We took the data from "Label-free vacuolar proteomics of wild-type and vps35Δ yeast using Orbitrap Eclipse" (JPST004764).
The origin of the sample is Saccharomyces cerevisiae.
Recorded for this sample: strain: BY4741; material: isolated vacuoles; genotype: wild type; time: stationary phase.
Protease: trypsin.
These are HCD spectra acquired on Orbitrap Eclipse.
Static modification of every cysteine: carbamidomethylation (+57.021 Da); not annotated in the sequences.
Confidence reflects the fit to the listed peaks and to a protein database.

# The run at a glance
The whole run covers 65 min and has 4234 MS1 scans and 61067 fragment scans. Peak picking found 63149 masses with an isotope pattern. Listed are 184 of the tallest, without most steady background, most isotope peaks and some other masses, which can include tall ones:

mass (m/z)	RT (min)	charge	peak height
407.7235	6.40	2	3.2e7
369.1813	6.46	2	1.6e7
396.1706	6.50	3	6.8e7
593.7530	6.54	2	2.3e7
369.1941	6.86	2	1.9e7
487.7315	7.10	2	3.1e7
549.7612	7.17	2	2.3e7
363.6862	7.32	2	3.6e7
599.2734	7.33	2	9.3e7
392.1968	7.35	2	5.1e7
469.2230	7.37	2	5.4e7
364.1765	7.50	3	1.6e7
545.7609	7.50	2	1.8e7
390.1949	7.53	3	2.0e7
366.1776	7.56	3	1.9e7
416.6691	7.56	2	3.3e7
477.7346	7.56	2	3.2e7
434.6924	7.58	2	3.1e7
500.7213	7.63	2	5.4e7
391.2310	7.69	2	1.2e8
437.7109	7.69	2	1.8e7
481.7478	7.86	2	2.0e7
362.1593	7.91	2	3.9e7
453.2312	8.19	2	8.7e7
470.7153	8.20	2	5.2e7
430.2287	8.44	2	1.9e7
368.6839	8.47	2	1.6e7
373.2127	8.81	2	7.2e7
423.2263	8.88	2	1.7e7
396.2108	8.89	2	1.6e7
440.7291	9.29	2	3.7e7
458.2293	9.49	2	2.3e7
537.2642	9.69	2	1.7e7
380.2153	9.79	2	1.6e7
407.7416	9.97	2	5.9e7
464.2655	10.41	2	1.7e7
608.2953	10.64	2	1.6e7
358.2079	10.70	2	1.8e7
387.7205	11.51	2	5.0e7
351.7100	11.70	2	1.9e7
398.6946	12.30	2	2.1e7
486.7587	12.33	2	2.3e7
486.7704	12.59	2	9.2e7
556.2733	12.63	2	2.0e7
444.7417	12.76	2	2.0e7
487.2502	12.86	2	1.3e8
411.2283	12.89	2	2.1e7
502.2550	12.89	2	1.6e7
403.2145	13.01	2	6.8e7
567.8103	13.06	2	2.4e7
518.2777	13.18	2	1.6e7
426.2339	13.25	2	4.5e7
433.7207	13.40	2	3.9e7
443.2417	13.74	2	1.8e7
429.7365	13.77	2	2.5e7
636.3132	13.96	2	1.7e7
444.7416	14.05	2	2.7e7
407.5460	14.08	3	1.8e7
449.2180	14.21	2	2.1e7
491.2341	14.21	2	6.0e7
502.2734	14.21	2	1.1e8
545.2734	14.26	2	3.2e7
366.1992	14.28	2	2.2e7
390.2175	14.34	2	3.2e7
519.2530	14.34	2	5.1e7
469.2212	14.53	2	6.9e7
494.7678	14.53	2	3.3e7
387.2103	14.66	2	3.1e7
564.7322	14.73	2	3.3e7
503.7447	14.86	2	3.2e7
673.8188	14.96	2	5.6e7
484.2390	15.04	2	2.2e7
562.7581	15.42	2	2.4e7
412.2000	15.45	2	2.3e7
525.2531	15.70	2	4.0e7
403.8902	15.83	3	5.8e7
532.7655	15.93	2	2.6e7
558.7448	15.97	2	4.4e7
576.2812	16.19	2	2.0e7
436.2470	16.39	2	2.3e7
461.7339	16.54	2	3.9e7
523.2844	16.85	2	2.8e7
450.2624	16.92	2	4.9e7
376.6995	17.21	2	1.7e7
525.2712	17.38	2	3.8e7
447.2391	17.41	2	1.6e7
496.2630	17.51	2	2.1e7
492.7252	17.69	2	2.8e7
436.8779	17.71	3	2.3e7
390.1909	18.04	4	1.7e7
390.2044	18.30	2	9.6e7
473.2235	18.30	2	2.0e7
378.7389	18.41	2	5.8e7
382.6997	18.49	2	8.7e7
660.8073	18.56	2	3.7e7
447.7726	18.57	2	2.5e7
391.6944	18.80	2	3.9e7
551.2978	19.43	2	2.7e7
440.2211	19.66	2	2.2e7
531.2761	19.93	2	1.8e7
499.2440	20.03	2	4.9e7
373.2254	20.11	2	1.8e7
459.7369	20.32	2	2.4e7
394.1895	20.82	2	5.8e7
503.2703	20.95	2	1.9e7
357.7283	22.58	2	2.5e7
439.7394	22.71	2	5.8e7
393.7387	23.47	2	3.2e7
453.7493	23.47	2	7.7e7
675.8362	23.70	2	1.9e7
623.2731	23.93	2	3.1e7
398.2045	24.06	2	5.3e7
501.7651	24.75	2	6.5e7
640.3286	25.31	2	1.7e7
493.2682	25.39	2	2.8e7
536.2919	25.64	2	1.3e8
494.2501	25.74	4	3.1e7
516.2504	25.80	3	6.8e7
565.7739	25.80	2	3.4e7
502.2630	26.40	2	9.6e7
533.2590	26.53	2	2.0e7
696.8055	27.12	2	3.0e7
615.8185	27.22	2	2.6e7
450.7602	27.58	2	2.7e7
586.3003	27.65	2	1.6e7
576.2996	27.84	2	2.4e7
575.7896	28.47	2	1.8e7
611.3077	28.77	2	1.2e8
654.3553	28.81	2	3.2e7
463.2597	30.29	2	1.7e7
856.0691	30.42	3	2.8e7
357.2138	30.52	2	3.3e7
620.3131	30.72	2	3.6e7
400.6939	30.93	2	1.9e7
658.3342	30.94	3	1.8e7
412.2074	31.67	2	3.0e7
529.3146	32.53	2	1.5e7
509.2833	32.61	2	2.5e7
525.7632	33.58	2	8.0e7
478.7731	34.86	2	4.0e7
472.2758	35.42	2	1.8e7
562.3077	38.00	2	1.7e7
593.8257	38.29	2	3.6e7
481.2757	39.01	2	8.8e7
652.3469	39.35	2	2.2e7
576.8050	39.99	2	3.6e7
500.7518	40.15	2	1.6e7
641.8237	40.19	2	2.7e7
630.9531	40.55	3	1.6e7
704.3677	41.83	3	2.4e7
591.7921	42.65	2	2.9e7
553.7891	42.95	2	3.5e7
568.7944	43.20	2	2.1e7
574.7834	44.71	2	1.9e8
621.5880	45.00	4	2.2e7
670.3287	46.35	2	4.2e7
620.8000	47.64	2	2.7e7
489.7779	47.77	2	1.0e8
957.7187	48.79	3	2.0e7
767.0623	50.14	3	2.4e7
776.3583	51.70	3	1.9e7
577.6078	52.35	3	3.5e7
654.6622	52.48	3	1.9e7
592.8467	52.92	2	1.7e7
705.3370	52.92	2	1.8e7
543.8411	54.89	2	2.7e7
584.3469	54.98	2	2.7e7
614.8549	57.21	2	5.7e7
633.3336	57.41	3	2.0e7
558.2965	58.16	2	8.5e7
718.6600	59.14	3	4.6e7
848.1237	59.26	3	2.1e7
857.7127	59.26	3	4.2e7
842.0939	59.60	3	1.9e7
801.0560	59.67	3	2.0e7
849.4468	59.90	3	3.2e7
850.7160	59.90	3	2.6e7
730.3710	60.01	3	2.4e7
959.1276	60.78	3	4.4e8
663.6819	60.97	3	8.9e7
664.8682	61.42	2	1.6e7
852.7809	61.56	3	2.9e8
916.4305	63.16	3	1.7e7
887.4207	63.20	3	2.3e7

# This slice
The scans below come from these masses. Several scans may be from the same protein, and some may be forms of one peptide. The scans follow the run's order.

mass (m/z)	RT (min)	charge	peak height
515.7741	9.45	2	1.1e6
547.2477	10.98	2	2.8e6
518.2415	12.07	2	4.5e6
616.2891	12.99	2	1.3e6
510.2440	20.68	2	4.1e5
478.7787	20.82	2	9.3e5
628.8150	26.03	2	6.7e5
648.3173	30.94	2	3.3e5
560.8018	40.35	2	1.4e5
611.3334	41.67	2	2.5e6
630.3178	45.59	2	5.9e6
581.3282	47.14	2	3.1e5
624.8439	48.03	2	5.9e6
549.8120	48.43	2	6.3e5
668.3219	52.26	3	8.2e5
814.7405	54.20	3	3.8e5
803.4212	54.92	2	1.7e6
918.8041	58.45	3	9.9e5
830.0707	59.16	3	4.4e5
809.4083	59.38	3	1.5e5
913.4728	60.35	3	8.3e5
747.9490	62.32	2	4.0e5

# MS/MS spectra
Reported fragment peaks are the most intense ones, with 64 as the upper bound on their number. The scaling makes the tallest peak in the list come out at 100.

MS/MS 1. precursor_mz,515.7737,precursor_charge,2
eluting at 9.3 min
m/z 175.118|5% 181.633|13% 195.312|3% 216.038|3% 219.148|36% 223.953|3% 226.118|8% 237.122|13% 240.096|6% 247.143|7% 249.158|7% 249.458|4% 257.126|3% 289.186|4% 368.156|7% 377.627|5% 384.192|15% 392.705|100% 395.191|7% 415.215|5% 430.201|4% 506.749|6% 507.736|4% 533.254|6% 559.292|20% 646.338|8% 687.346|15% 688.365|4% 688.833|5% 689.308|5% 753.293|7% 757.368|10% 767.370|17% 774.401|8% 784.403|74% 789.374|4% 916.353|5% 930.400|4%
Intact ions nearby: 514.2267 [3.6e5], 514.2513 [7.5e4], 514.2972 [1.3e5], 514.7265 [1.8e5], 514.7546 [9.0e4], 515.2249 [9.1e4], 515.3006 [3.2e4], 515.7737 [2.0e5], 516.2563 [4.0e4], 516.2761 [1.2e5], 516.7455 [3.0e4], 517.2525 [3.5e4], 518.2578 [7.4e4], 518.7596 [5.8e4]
Leading candidate: FVPQQQQR
Probability correct: 98%
Annotation:
y1 +R 175.118
y4 +QQQ 559.292
y5 +Q 687.346
y6 +P 784.403
y6++ 392.705
b2 +FV 247.143
y6-NH3 767.370
y6-NH3++ 384.192
a2 219.148
int(PQ) 226.118
int(QQ) 257.126

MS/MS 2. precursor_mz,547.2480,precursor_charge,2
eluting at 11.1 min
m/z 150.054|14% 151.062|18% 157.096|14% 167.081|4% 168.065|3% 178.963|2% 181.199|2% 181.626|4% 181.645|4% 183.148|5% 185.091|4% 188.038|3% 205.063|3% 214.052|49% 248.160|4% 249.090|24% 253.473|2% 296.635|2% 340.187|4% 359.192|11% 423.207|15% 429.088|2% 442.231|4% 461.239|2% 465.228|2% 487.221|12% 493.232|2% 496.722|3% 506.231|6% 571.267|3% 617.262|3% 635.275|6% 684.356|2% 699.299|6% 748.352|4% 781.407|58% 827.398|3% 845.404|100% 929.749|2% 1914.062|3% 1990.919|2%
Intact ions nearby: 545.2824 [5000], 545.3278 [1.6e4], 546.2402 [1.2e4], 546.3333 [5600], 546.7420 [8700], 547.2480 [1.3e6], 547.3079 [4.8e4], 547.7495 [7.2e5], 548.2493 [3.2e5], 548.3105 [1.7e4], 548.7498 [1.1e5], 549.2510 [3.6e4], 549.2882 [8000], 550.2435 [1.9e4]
Leading candidate: TM[Oxidation]PIEM[Oxidation]PDK
Probability correct: 99%
Annotation:
y3 +PDK 359.192
y4 +M[Oxidation] 506.231
y5 +E 635.275
y6 +I 748.352
y7 +P 845.404
y7++ 423.207
y8++ +M[Oxidation] 496.722
b2 +TM[Oxidation] 249.090
y4-CH4SO 442.231
y5-CH4SO 571.267
y5-H2O 617.262
y6-CH4SO 684.356
y7-CH4SO 781.407
y7-H2O 827.398
b2-CH4SO 185.091
int(PIE) 340.187
int(M[Oxidation]PIE) 487.221
int(PIEM[Oxidation]PD) 699.299

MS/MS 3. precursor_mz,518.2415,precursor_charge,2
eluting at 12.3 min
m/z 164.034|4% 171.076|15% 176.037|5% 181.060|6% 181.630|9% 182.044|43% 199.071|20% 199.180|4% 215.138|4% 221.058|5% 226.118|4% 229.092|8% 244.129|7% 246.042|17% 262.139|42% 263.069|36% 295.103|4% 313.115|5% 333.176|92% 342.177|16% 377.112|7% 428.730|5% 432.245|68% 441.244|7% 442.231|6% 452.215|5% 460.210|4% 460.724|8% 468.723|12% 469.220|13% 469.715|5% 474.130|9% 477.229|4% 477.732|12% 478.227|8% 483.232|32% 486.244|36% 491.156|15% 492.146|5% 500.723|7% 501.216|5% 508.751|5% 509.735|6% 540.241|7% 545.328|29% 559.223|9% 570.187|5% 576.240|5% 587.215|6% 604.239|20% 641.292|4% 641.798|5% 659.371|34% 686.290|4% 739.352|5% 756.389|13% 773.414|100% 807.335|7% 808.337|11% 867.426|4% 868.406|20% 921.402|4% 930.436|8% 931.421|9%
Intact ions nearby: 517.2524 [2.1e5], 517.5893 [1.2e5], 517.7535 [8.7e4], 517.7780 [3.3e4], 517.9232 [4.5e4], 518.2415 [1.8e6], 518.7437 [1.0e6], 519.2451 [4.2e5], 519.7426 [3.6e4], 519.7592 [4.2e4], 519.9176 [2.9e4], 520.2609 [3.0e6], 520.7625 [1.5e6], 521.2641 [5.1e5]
Leading candidate: DM[Oxidation]NNIVADK
Probability correct: 99%
Annotation:
y2 +DK 262.139
y3 +A 333.176
y4 +V 432.245
y5 +I 545.328
y6 +N 659.371
y7 +N 773.414
y8++ +M[Oxidation] 460.724
b2 +DM[Oxidation] 263.069
b3 +N 377.112
b4 +N 491.156
b5 +I 604.239
y2-H2O 244.129
y7-NH3 756.389
y8-CH4SO++ 428.730
y8-NH3++ 452.215
b2-CH4SO 199.071
b3-CH4SO 313.115
b4-NH3 474.130
b5-CH4SO 540.241
b5-NH3 587.215
a5 576.240
precursor-CH4SO++ 486.244
int(NN) 229.092
int(NNI) 342.177
int(NNIV) 441.244

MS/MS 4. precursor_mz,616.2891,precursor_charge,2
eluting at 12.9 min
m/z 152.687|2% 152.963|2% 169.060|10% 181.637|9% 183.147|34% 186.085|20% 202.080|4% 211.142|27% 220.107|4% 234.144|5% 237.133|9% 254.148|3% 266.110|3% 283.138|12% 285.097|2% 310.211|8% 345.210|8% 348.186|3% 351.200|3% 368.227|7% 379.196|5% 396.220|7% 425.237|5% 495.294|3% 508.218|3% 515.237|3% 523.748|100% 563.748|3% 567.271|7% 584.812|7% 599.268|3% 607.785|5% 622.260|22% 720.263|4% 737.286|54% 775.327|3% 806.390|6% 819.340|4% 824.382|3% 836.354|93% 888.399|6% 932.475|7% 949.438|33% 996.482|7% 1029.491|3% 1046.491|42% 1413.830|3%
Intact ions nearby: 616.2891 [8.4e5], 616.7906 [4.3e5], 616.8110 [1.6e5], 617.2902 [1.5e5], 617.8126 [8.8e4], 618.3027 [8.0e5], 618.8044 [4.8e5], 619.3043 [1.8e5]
Leading candidate: ANPLVDNCNSK
Probability correct: 99%
Annotation:
y2 +SK 234.144
y3 +N 348.186
y4 +C 508.218
y5 +N 622.260
y6 +D 737.286
y7 +V 836.354
y8 +L 949.438
y9 +P 1046.491
y9++ 523.748
b2 +AN 186.085
b3 +P 283.138
b4 +L 396.220
b5 +V 495.294
y6-NH3 720.263
y9-NH3++ 515.237
b2-NH3 169.060
b3-NH3 266.110
b4-NH3 379.196
a4 368.227
int(PL-CO) 183.147
int(NS) 202.080
int(PL) 211.142
int(PLV) 310.211
int(PLVD) 425.237

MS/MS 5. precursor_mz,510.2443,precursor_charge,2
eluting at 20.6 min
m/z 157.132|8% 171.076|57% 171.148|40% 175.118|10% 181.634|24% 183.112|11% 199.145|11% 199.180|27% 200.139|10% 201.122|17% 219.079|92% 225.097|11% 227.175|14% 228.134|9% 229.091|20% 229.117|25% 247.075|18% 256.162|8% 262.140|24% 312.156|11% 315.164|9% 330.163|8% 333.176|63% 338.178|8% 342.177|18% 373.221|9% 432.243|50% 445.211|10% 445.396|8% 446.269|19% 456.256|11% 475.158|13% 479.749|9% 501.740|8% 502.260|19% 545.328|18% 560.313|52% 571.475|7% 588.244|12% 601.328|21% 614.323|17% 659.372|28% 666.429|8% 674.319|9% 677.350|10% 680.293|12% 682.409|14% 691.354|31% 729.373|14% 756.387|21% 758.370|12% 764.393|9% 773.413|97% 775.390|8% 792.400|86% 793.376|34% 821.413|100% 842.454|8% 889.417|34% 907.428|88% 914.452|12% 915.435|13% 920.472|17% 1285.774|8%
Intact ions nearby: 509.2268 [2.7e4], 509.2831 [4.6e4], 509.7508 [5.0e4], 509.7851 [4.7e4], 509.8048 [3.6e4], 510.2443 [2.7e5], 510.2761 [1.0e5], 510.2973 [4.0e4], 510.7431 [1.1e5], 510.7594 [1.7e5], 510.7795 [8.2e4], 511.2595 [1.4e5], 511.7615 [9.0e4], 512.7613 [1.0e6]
Against scan 3, this peptide measures about 15.99 Da lighter. Shared peaks include scan 3's y2, y3, y4, y5, y6 and y7. Shifted by that mass: scan 3's b2 to 247.075, b4 to 475.158, b5 to 588.244.
Leading candidate: DMNNIVADK
Probability correct: 99%
Annotation:
y2 +DK 262.140
y3 +A 333.176
y4 +V 432.243
y5 +I 545.328
y6 +N 659.372
y7 +N 773.413
b2 +DM 247.075
b4 +NN 475.158
b5 +I 588.244
y3-H2O 315.164
y7-NH3 756.387
a2 219.079
int(NNI) 342.177

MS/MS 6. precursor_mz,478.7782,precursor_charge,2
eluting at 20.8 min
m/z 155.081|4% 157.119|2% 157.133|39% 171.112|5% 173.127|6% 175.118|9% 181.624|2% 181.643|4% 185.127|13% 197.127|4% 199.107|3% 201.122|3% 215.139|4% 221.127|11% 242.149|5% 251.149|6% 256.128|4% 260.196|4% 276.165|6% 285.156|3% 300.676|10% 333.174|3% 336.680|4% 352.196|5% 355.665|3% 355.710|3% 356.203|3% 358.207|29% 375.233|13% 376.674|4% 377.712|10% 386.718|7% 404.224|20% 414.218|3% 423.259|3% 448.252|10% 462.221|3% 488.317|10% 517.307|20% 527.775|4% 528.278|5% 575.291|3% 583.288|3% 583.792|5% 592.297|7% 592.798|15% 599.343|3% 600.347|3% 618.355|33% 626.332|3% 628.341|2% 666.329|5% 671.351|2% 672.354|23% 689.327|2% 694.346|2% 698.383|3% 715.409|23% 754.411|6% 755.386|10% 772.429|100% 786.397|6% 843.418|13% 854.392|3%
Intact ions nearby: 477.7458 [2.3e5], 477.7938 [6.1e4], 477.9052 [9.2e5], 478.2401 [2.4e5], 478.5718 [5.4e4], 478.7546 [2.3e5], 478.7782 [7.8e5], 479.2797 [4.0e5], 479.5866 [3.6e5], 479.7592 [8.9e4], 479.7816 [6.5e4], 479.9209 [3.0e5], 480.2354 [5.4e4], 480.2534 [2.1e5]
Leading candidate: ALGPTLQTR
Probability correct: 99%
Annotation:
y1 +R 175.118
y2 +T 276.165
y3 +Q 404.224
y4 +L 517.307
y5 +T 618.355
y6 +P 715.409
y6++ 358.207
y7 +G 772.429
y7++ 386.718
b2 +AL 185.127
b3 +G 242.149
y5-H2O 600.347
y5-H2O++ 300.676
y6-NH3 698.383
y7-H2O 754.411
y7-H2O++ 377.712
a2 157.133
int(GP) 155.081
int(LG) 171.112
int(TL-H2O) 197.127
int(PT) 199.107
int(TL) 215.139
int(GPT) 256.128

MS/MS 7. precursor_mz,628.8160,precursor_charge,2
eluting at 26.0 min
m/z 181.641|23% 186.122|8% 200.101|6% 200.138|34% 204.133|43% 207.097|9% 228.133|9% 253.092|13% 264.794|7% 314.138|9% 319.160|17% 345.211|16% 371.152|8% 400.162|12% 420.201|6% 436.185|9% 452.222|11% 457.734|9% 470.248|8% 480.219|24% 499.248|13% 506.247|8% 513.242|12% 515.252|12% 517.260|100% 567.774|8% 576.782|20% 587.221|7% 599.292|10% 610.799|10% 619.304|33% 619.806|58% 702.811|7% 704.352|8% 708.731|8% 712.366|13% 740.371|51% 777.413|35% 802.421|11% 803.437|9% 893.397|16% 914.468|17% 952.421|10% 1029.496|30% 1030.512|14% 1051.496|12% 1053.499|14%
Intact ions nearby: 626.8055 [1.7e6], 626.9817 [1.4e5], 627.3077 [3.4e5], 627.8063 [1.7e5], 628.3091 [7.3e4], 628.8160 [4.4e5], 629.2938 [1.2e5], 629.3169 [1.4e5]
Leading candidate: NIDHFIPTDGK
Probability correct: 99%
Annotation:
y2 +GK 204.133
y3 +D 319.160
y4 +T 420.201
y5 +P 517.260
y7 +FI 777.413
y8 +H 914.468
y8++ 457.734
y9 +D 1029.496
y9++ 515.252
b2 +NI 228.133
b4 +DH 480.219
b6 +FI 740.371
b9 +PTD 1053.499
y2-H2O 186.122
y5-H2O 499.248
y9-H2O++ 506.247
a2 200.138
a4 452.222
precursor-H2O++ 619.806
int(DH) 253.092
int(PTDG) 371.152
int(DHF) 400.162
int(IDHF) 513.242

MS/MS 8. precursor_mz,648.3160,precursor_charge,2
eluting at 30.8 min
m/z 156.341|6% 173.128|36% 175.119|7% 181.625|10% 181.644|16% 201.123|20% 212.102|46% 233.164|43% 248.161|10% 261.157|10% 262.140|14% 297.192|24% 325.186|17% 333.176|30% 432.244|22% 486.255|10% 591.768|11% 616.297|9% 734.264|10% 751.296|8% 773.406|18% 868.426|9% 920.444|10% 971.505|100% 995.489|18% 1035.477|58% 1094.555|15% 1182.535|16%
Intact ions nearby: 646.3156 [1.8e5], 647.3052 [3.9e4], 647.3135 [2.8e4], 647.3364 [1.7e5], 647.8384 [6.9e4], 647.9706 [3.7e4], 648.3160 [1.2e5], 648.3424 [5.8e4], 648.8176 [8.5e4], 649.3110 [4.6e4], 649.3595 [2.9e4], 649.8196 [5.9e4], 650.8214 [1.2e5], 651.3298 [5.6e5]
Against scan 3, this peptide measures about 260.15 Da heavier. Recurring here: scan 3's y2, y3, y4 and y7. Shifted by that mass: that scan's b4 to 751.296 (b6 here).
Leading candidate: IFDM[Oxidation]NNIVADK
Probability correct: 99%
Annotation:
y2 +DK 262.140
y3 +A 333.176
y4 +V 432.244
y7 +NNI 773.406
y8 +M[Oxidation] 920.444
y9 +D 1035.477
y10 +F 1182.535
y10++ 591.768
b2 +IF 261.157
b6 751.296
b6-NH3 734.264
a2 233.164

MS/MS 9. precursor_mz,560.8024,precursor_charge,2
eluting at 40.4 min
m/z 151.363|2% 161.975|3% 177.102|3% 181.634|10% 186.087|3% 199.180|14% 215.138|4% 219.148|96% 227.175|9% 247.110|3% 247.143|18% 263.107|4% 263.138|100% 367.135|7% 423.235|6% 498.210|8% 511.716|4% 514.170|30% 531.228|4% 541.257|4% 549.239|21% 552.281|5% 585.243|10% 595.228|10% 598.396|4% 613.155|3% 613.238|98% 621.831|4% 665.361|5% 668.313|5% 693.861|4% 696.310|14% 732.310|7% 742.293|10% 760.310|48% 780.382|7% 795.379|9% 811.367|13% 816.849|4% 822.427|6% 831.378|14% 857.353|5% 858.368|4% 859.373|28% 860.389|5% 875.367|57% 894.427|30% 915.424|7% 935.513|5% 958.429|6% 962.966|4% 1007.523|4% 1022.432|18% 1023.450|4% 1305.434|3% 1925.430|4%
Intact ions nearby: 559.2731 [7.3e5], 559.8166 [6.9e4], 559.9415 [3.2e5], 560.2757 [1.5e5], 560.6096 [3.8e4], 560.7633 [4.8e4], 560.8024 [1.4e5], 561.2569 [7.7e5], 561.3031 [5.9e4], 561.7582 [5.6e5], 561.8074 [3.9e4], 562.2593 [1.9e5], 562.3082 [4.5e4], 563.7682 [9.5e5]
Leading candidate: LLNDIEFTR
Probability correct: 90%
Annotation:
y3 +FTR 423.235
y4 +E 552.281
y5 +I 665.361
y6 +D 780.382
y7 +N 894.427
y8 +L 1007.523
b2 +LL 227.175
a2 199.180

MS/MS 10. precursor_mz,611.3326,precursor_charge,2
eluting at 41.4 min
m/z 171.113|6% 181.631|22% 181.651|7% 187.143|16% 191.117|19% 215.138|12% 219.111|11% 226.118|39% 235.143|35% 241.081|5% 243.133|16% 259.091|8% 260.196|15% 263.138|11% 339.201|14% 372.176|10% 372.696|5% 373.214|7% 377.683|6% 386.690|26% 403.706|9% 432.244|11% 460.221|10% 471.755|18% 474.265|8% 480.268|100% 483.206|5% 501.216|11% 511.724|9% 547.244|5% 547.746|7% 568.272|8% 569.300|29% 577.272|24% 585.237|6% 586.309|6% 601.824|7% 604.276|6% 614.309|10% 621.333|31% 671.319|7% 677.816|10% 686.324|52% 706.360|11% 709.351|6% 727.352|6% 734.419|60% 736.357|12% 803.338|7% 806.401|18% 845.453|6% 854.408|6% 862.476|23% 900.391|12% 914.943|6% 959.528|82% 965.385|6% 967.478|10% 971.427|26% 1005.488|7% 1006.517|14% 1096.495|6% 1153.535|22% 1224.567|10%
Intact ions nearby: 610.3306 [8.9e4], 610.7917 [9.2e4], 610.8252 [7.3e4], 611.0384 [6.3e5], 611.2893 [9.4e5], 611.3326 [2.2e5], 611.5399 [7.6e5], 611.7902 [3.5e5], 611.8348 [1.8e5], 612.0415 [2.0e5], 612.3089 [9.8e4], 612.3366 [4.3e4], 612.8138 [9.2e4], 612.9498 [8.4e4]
Leading candidate: YVPQLFTPTR
Probability correct: 99%
Annotation:
y3 +PTR 373.214
y4 +T 474.265
y5 +F 621.333
y6 +L 734.419
y7 +Q 862.476
y8 +P 959.528
y8++ 480.268
b2 +YV 263.138
y7-NH3 845.453
y8-NH3++ 471.755
a2 235.143
int(PQL) 339.201

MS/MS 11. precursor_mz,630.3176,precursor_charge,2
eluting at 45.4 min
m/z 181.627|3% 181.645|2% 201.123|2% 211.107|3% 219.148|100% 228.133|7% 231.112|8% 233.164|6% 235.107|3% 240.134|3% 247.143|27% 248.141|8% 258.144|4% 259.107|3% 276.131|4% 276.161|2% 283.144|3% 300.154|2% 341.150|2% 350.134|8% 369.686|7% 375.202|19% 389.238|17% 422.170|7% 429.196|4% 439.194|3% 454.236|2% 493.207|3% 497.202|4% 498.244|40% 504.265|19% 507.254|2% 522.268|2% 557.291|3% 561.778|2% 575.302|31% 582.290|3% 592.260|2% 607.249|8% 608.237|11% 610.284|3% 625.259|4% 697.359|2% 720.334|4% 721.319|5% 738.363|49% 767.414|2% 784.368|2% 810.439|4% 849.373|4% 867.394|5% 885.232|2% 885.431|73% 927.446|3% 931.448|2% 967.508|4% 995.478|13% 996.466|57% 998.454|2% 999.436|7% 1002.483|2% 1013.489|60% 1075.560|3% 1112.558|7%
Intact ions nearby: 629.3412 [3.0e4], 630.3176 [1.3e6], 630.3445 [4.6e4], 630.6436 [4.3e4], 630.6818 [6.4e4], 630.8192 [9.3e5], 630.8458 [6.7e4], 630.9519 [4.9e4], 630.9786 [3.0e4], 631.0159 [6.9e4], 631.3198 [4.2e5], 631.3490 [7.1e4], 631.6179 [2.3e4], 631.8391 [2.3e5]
Leading candidate: FVQFYADLEK
Probability correct: 99%
Annotation:
y3 +LEK 389.238
y4 +D 504.265
y5 +A 575.302
y6 +Y 738.363
y6++ 369.686
y7 +F 885.431
y8 +Q 1013.489
y8++ 507.254
y9 +V 1112.558
b2 +FV 247.143
b3 +Q 375.202
b4 +F 522.268
y2-H2O 258.144
y5-H2O 557.291
y8-H2O 995.478
y8-NH3 996.466
y8-H2O++ 498.244
a2 219.148
int(VQ) 228.133
int(YA) 235.107
int(QF-CO) 248.141
int(QF) 276.131
int(ADL) 300.154
int(YAD) 350.134
int(ADLE) 429.196
int(QFY) 439.194
int(FYAD) 497.202

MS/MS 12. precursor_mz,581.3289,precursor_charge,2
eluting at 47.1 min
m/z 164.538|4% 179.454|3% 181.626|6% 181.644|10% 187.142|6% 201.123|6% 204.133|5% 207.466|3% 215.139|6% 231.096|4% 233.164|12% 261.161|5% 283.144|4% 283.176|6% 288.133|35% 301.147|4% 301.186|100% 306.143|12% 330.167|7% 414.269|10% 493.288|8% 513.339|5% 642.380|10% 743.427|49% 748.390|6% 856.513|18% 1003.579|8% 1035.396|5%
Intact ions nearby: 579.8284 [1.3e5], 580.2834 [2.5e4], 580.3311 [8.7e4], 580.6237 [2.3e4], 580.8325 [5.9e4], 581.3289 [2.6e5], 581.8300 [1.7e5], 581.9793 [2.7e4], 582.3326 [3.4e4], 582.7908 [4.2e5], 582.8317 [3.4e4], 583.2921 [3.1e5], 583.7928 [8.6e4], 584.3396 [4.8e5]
Leading candidate: ASFLTEVIPGK
Probability correct: 99%
Annotation:
y2 +GK 204.133
y3 +P 301.186
y4 +I 414.269
y5 +V 513.339
y6 +E 642.380
y7 +T 743.427
y8 +L 856.513
y9 +F 1003.579
b3 +ASF 306.143
b7 748.390
y3-H2O 283.176
y9-H2O++ 493.288
b3-H2O 288.133
int(LT-CO) 187.142
int(LT) 215.139
int(TE) 231.096
int(FL-CO) 233.164
int(FL) 261.161
int(TEV) 330.167

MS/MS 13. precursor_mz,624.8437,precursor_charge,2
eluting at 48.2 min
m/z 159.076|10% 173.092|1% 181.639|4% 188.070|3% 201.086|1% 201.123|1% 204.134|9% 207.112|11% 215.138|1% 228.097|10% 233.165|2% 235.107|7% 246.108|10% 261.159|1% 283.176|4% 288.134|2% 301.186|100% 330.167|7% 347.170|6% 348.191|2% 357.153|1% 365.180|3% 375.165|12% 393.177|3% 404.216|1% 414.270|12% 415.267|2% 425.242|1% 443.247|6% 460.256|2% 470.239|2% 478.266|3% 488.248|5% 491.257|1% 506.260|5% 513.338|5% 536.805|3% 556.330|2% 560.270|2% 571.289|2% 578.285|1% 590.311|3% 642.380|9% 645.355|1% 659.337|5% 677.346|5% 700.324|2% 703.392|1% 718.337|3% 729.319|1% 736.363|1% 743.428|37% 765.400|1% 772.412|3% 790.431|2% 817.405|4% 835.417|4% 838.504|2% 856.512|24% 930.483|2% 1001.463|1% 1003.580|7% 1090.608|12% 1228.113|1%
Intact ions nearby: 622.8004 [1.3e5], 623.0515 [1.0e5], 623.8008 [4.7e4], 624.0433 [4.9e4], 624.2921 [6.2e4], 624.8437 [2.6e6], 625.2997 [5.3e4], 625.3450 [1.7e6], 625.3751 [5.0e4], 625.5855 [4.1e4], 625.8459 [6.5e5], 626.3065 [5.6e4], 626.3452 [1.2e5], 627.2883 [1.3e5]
Compared with scan 12, this peptide measures about 87.03 Da heavier. Shared peaks include that scan's y2, y3, y4, y5, y6, y7, y8 and y9. Shifted by that mass: scan 12's b3 to 393.177 (b4 here), b7 to 835.417 (b8 here).
Leading candidate: SASFLTEVIPGK
Probability correct: 99%
Annotation:
y2 +GK 204.134
y3 +P 301.186
y4 +I 414.270
y5 +V 513.338
y6 +E 642.380
y7 +T 743.428
y8 +L 856.512
y9 +F 1003.580
y10 +S 1090.608
b2 +SA 159.076
b3 +S 246.108
b4 +F 393.177
b5 +L 506.260
b8 +TEV 835.417
y3-H2O 283.176
y8-H2O 838.504
y10-H2O++ 536.805
b3-H2O 228.097
b4-H2O 375.165
b5-H2O 488.248
b7-H2O 718.337
b8-H2O 817.405
b9-H2O 930.483
a4 365.180
a5 478.266
int(SF-CO) 207.112
int(LT) 215.138
int(FL-CO) 233.165
int(SF) 235.107
int(FL) 261.159
int(TEV) 330.167
int(SFL) 348.191
int(LTEV) 443.247

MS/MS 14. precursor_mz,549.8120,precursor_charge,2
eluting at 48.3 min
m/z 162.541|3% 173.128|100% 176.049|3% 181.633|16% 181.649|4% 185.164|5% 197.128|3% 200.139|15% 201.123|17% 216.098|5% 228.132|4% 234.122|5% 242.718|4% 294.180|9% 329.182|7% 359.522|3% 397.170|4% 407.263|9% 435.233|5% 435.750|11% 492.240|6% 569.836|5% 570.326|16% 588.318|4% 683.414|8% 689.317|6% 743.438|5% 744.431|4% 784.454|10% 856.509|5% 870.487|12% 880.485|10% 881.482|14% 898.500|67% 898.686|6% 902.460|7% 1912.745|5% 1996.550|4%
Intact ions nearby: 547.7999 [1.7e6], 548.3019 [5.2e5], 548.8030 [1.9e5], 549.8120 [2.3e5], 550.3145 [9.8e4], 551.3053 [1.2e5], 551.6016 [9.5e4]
Leading candidate: SINTLYLFK
Probability correct: 99%
Annotation:
y2 +FK 294.180
y3 +L 407.263
y4 +Y 570.326
y5 +L 683.414
y6 +T 784.454
y7 +N 898.500
b2 +SI 201.123
y7-H2O 880.485
y7-NH3 881.482
a2 173.128
int(IN-CO) 200.139
int(NT) 216.098
int(IN) 228.132
int(INT) 329.182
int(NTLY) 492.240

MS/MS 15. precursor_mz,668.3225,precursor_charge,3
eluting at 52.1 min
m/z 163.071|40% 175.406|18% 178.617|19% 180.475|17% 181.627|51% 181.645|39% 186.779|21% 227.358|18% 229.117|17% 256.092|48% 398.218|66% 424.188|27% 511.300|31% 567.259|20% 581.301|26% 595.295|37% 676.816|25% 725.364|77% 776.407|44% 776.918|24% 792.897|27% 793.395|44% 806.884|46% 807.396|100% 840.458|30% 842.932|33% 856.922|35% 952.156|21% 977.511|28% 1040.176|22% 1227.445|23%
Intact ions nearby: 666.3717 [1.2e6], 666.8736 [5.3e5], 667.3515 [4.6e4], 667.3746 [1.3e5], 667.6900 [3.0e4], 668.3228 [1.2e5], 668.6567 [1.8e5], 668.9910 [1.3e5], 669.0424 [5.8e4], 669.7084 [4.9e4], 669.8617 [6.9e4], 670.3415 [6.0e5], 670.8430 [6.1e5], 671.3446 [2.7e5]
Leading candidate: FLHITDIHPDPYYVEGS
Probability correct: 99%
Annotation:
y2 +GS 163.071
b3 +FLH 398.218
b4 +I 511.300
b7 +TDI 840.458
b8 +H 977.511
b10++ +PD 595.295
b12++ +PY 725.364
b13++ +Y 806.884

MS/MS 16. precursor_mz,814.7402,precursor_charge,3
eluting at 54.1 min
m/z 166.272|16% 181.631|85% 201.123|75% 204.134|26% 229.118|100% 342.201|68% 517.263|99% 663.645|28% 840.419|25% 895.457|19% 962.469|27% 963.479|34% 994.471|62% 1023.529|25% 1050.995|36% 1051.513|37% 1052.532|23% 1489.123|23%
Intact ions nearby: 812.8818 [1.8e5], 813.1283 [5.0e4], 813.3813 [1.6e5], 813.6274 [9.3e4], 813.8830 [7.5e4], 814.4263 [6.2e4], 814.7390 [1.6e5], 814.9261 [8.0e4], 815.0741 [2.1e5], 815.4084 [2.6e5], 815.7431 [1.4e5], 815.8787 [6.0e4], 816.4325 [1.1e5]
Leading candidate: DIIIGGLYGHM[Oxidation]NIDHFIPTDGK
Probability correct: 60%
Close rivals: something unlisted [40%]
Annotation:
y2 +GK 204.134
y5 +PTD 517.263
y18++ 994.471
b2 +DI 229.118
b3 +I 342.201
b17++ 963.479
y18-CH4SO++ 962.469
a2 201.123

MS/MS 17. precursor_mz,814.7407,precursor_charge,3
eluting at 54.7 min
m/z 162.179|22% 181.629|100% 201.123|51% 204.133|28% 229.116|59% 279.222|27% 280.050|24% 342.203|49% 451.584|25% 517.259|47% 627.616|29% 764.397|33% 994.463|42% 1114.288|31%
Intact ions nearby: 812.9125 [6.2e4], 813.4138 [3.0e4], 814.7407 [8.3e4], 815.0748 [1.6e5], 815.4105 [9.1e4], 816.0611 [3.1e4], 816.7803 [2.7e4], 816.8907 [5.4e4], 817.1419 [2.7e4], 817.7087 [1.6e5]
Leading candidate: DIIIGGLYGHM[Oxidation]NIDHFIPTDGK
Probability correct: 60%
Close rivals: something unlisted [40%]
Annotation:
y2 +GK 204.133
y5 +PTD 517.259
y18++ 994.463
b2 +DI 229.116
b3 +I 342.203
a2 201.123

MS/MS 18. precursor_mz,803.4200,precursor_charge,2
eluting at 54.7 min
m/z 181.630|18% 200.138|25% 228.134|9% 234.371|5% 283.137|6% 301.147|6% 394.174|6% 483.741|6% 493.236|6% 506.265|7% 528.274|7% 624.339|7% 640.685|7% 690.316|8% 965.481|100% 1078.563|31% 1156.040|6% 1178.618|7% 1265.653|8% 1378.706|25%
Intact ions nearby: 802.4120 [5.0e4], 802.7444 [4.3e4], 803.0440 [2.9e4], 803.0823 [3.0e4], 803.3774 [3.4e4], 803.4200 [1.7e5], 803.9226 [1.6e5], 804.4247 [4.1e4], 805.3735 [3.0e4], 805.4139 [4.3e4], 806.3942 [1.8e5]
Leading candidate: NIGGSVIPTFNPSFR
Probability correct: 90%
Annotation:
y4 506.265
y8 965.481
y9 +I 1078.563
y13 1378.706
b2 +NI 228.134
b6 528.274
b7-NH3 624.339
a2 200.138
int(GGSV) 301.147

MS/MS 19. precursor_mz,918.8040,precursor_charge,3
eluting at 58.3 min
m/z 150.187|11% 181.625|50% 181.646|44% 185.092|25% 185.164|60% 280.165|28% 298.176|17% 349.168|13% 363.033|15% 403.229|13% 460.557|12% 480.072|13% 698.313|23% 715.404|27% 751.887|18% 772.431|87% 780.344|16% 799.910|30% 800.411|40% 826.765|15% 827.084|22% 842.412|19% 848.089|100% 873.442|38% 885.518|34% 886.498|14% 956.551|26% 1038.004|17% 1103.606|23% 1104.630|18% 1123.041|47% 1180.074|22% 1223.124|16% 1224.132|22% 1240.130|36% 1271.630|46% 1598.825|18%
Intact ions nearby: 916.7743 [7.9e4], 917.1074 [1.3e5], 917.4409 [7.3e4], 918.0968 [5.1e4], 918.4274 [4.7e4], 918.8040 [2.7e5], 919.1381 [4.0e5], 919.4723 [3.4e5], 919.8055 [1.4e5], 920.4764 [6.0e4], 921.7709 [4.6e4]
Leading candidate: VIPSLGNNDVFPHNM[Oxidation]FALGPTLQTR
Probability correct: 90%
Annotation:
y6 715.404
y7 +G 772.431
y8 +L 885.518
y9 +A 956.551
y10 +F 1103.606
y14 1598.825
y14++ 799.910
y15++ +F 873.442
y20++ 1123.041
y22++ +SL 1223.124
y23++ +P 1271.630
y23+++ 848.089
b23++ 1240.130
a2 185.164
int(PS) 185.092
int(IPS-H2O) 280.165
int(IPS) 298.176
y14++ M+1 800.411

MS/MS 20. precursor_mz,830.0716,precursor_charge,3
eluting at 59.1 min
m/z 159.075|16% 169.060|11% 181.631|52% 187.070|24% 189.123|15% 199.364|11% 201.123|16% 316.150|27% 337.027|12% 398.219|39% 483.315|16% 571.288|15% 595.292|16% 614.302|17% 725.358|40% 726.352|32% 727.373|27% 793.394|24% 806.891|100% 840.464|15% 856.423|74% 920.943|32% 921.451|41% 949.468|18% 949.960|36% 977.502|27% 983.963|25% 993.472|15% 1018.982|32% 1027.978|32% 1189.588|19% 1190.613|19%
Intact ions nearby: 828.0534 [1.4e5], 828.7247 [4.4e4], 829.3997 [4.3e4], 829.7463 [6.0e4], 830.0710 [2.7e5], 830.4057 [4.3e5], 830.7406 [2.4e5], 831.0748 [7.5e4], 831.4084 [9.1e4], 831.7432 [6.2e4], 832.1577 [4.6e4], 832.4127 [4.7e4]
Relative to scan 15, this peptide measures about 485.25 Da heavier. The peaks in common include that scan's b3, b7, b8, b10++, b12++ and b13++.
Leading candidate: FLHITDIHPDPYYVEGSSIDAV
Probability correct: 99%
Annotation:
y2 +AV 189.123
b3 +FLH 398.219
b6 +ITD 727.373
b7 +I 840.464
b8 +H 977.502
b10 +PD 1189.588
b10++ 595.292
b12++ +PY 725.358
b13++ +Y 806.891
b14++ +V 856.423
b15++ +E 920.943
b16++ +G 949.468
b17-H2O++ 983.963
int(EG-CO) 159.075
int(EG-H2O) 169.060
int(EG) 187.070
int(SI) 201.123
int(SID) 316.150
b15++ M+1 921.451

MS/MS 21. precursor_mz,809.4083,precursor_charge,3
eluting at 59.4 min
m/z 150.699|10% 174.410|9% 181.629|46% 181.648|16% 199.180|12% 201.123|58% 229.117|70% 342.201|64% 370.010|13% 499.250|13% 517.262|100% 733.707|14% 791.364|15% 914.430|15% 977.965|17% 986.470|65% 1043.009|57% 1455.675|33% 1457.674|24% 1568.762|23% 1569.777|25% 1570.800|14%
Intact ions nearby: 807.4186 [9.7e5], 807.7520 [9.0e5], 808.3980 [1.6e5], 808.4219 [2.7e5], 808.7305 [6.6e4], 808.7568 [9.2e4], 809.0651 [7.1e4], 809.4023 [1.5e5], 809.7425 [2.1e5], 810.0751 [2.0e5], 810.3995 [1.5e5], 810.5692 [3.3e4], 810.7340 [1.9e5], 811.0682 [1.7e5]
Leading candidate: DIIIGGLYGHMNIDHFIPTDGK
Probability correct: 60%
Close rivals: something unlisted [40%]
Annotation:
y5 517.262
y18++ 986.470
y19++ +I 1043.009
b2 +DI 229.117
b3 +I 342.201
y5-H2O 499.250
a2 201.123

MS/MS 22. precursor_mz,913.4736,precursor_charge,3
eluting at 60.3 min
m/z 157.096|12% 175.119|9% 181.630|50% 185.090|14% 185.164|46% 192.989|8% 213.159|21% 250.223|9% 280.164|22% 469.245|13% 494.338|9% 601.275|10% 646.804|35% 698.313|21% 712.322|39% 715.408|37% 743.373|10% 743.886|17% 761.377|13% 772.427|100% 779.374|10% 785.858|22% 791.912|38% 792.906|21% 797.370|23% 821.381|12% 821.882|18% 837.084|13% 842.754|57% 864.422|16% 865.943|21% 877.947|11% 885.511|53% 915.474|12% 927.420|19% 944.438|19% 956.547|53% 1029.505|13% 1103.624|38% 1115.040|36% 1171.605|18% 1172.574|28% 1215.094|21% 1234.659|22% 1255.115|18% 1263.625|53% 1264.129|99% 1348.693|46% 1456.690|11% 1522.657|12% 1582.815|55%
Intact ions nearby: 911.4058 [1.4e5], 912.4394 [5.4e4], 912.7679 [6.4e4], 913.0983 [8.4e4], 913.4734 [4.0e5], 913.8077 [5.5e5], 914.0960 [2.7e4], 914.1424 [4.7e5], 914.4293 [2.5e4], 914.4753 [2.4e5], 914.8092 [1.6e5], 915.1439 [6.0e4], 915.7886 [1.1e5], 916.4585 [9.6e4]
Compared with scan 19, this peptide measures about 15.99 Da lighter. Shared peaks include scan 19's y6, y7, y8, y9 and y10. Moved by the same mass, divided by the ion's charge: that scan's y14 to 1582.815, y14++ to 791.912, y20++ to 1115.040, y23++ to 1263.625, y23+++ to 842.754.
Leading candidate: VIPSLGNNDVFPHNMFALGPTLQTR
Probability correct: 99%
Annotation:
y1 +R 175.119
y6 715.408
y7 +G 772.427
y8 +L 885.511
y9 +A 956.547
y10 +F 1103.624
y11 +M 1234.659
y12 +N 1348.693
y13++ +H 743.373
y14 +P 1582.815
y14++ 791.912
y18++ 1029.505
y20++ +GN 1115.040
y21++ +L 1171.605
y22++ +S 1215.094
y23++ +P 1263.625
y23+++ 842.754
b2 +VI 213.159
y23-NH3++ 1255.115
b14-H2O++ 743.886
a2 185.164
int(PS-CO) 157.096
int(PS) 185.090
y23++ M+1 1264.129

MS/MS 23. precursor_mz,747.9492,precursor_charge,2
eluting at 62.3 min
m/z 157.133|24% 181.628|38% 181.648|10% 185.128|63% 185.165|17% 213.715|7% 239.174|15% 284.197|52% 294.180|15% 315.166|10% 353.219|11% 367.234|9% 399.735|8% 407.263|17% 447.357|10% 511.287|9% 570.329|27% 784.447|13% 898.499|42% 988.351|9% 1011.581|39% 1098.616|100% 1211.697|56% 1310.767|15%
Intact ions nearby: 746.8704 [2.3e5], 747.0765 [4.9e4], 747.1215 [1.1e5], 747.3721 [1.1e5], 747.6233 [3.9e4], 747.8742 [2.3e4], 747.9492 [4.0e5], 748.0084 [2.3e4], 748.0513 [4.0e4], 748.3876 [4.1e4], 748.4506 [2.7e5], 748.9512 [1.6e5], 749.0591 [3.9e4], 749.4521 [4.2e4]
Against scan 14, this peptide measures about 396.27 Da heavier. Recurring here: scan 14's y2, y3, y4 and y7.
Leading candidate: LAVLSINTLYLFK
Probability correct: 99%
Annotation:
y2 +FK 294.180
y3 +L 407.263
y4 +Y 570.329
y7 +NTL 898.499
y8 +I 1011.581
y9 +S 1098.616
y10 +L 1211.697
y11 +V 1310.767
b2 +LA 185.128
b3 +V 284.197
a2 157.133
int(SIN) 315.166

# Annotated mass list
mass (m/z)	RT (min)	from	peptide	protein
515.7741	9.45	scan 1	FVPQQQQR	PPN1
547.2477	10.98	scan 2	TM[Oxidation]PIEM[Oxidation]PDK	PPN1
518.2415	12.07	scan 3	DM[Oxidation]NNIVADK	PPN1
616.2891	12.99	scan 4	ANPLVDNCNSK	PPN1
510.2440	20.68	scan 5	DMNNIVADK	PPN1
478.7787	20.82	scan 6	ALGPTLQTR	PPN1
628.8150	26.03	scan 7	NIDHFIPTDGK	PPN1
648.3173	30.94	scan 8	IFDM[Oxidation]NNIVADK	PPN1
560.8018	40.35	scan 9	LLNDIEFTR	PPN1
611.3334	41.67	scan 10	YVPQLFTPTR	PPN1
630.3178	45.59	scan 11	FVQFYADLEK	PPN1
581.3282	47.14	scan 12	ASFLTEVIPGK	PPN1
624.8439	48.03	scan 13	SASFLTEVIPGK	PPN1
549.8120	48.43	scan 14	SINTLYLFK	PPN1
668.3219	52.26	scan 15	FLHITDIHPDPYYVEGS	PPN1
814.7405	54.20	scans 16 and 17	DIIIGGLYGHM[Oxidation]NIDHFIPTDGK (uncertain)	PPN1, if the peptide is right
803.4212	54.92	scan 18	NIGGSVIPTFNPSFR	PPN1
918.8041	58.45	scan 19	VIPSLGNNDVFPHNM[Oxidation]FALGPTLQTR	PPN1
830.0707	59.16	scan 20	FLHITDIHPDPYYVEGSSIDAV	PPN1
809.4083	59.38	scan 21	DIIIGGLYGHMNIDHFIPTDGK (uncertain)	PPN1, if the peptide is right
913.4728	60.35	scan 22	VIPSLGNNDVFPHNMFALGPTLQTR	PPN1
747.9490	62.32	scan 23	LAVLSINTLYLFK	PPN1

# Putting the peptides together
- Scans 1, 2, 3, 4, 5, 6, 7, 8, 9, 10, 11, 12, 13, 14, 15, 18, 19, 20, 22 and 23: 18 peptides of Endopolyphosphatase (PPN1, Q04119). These scans cover residues 63-71, 97-118, 188-198, 218-242, 251-258, 263-298, 364-374, 486-500, 571-579 and 586-605 of its 674 residues. Scans 16, 17 and 21 may belong here too.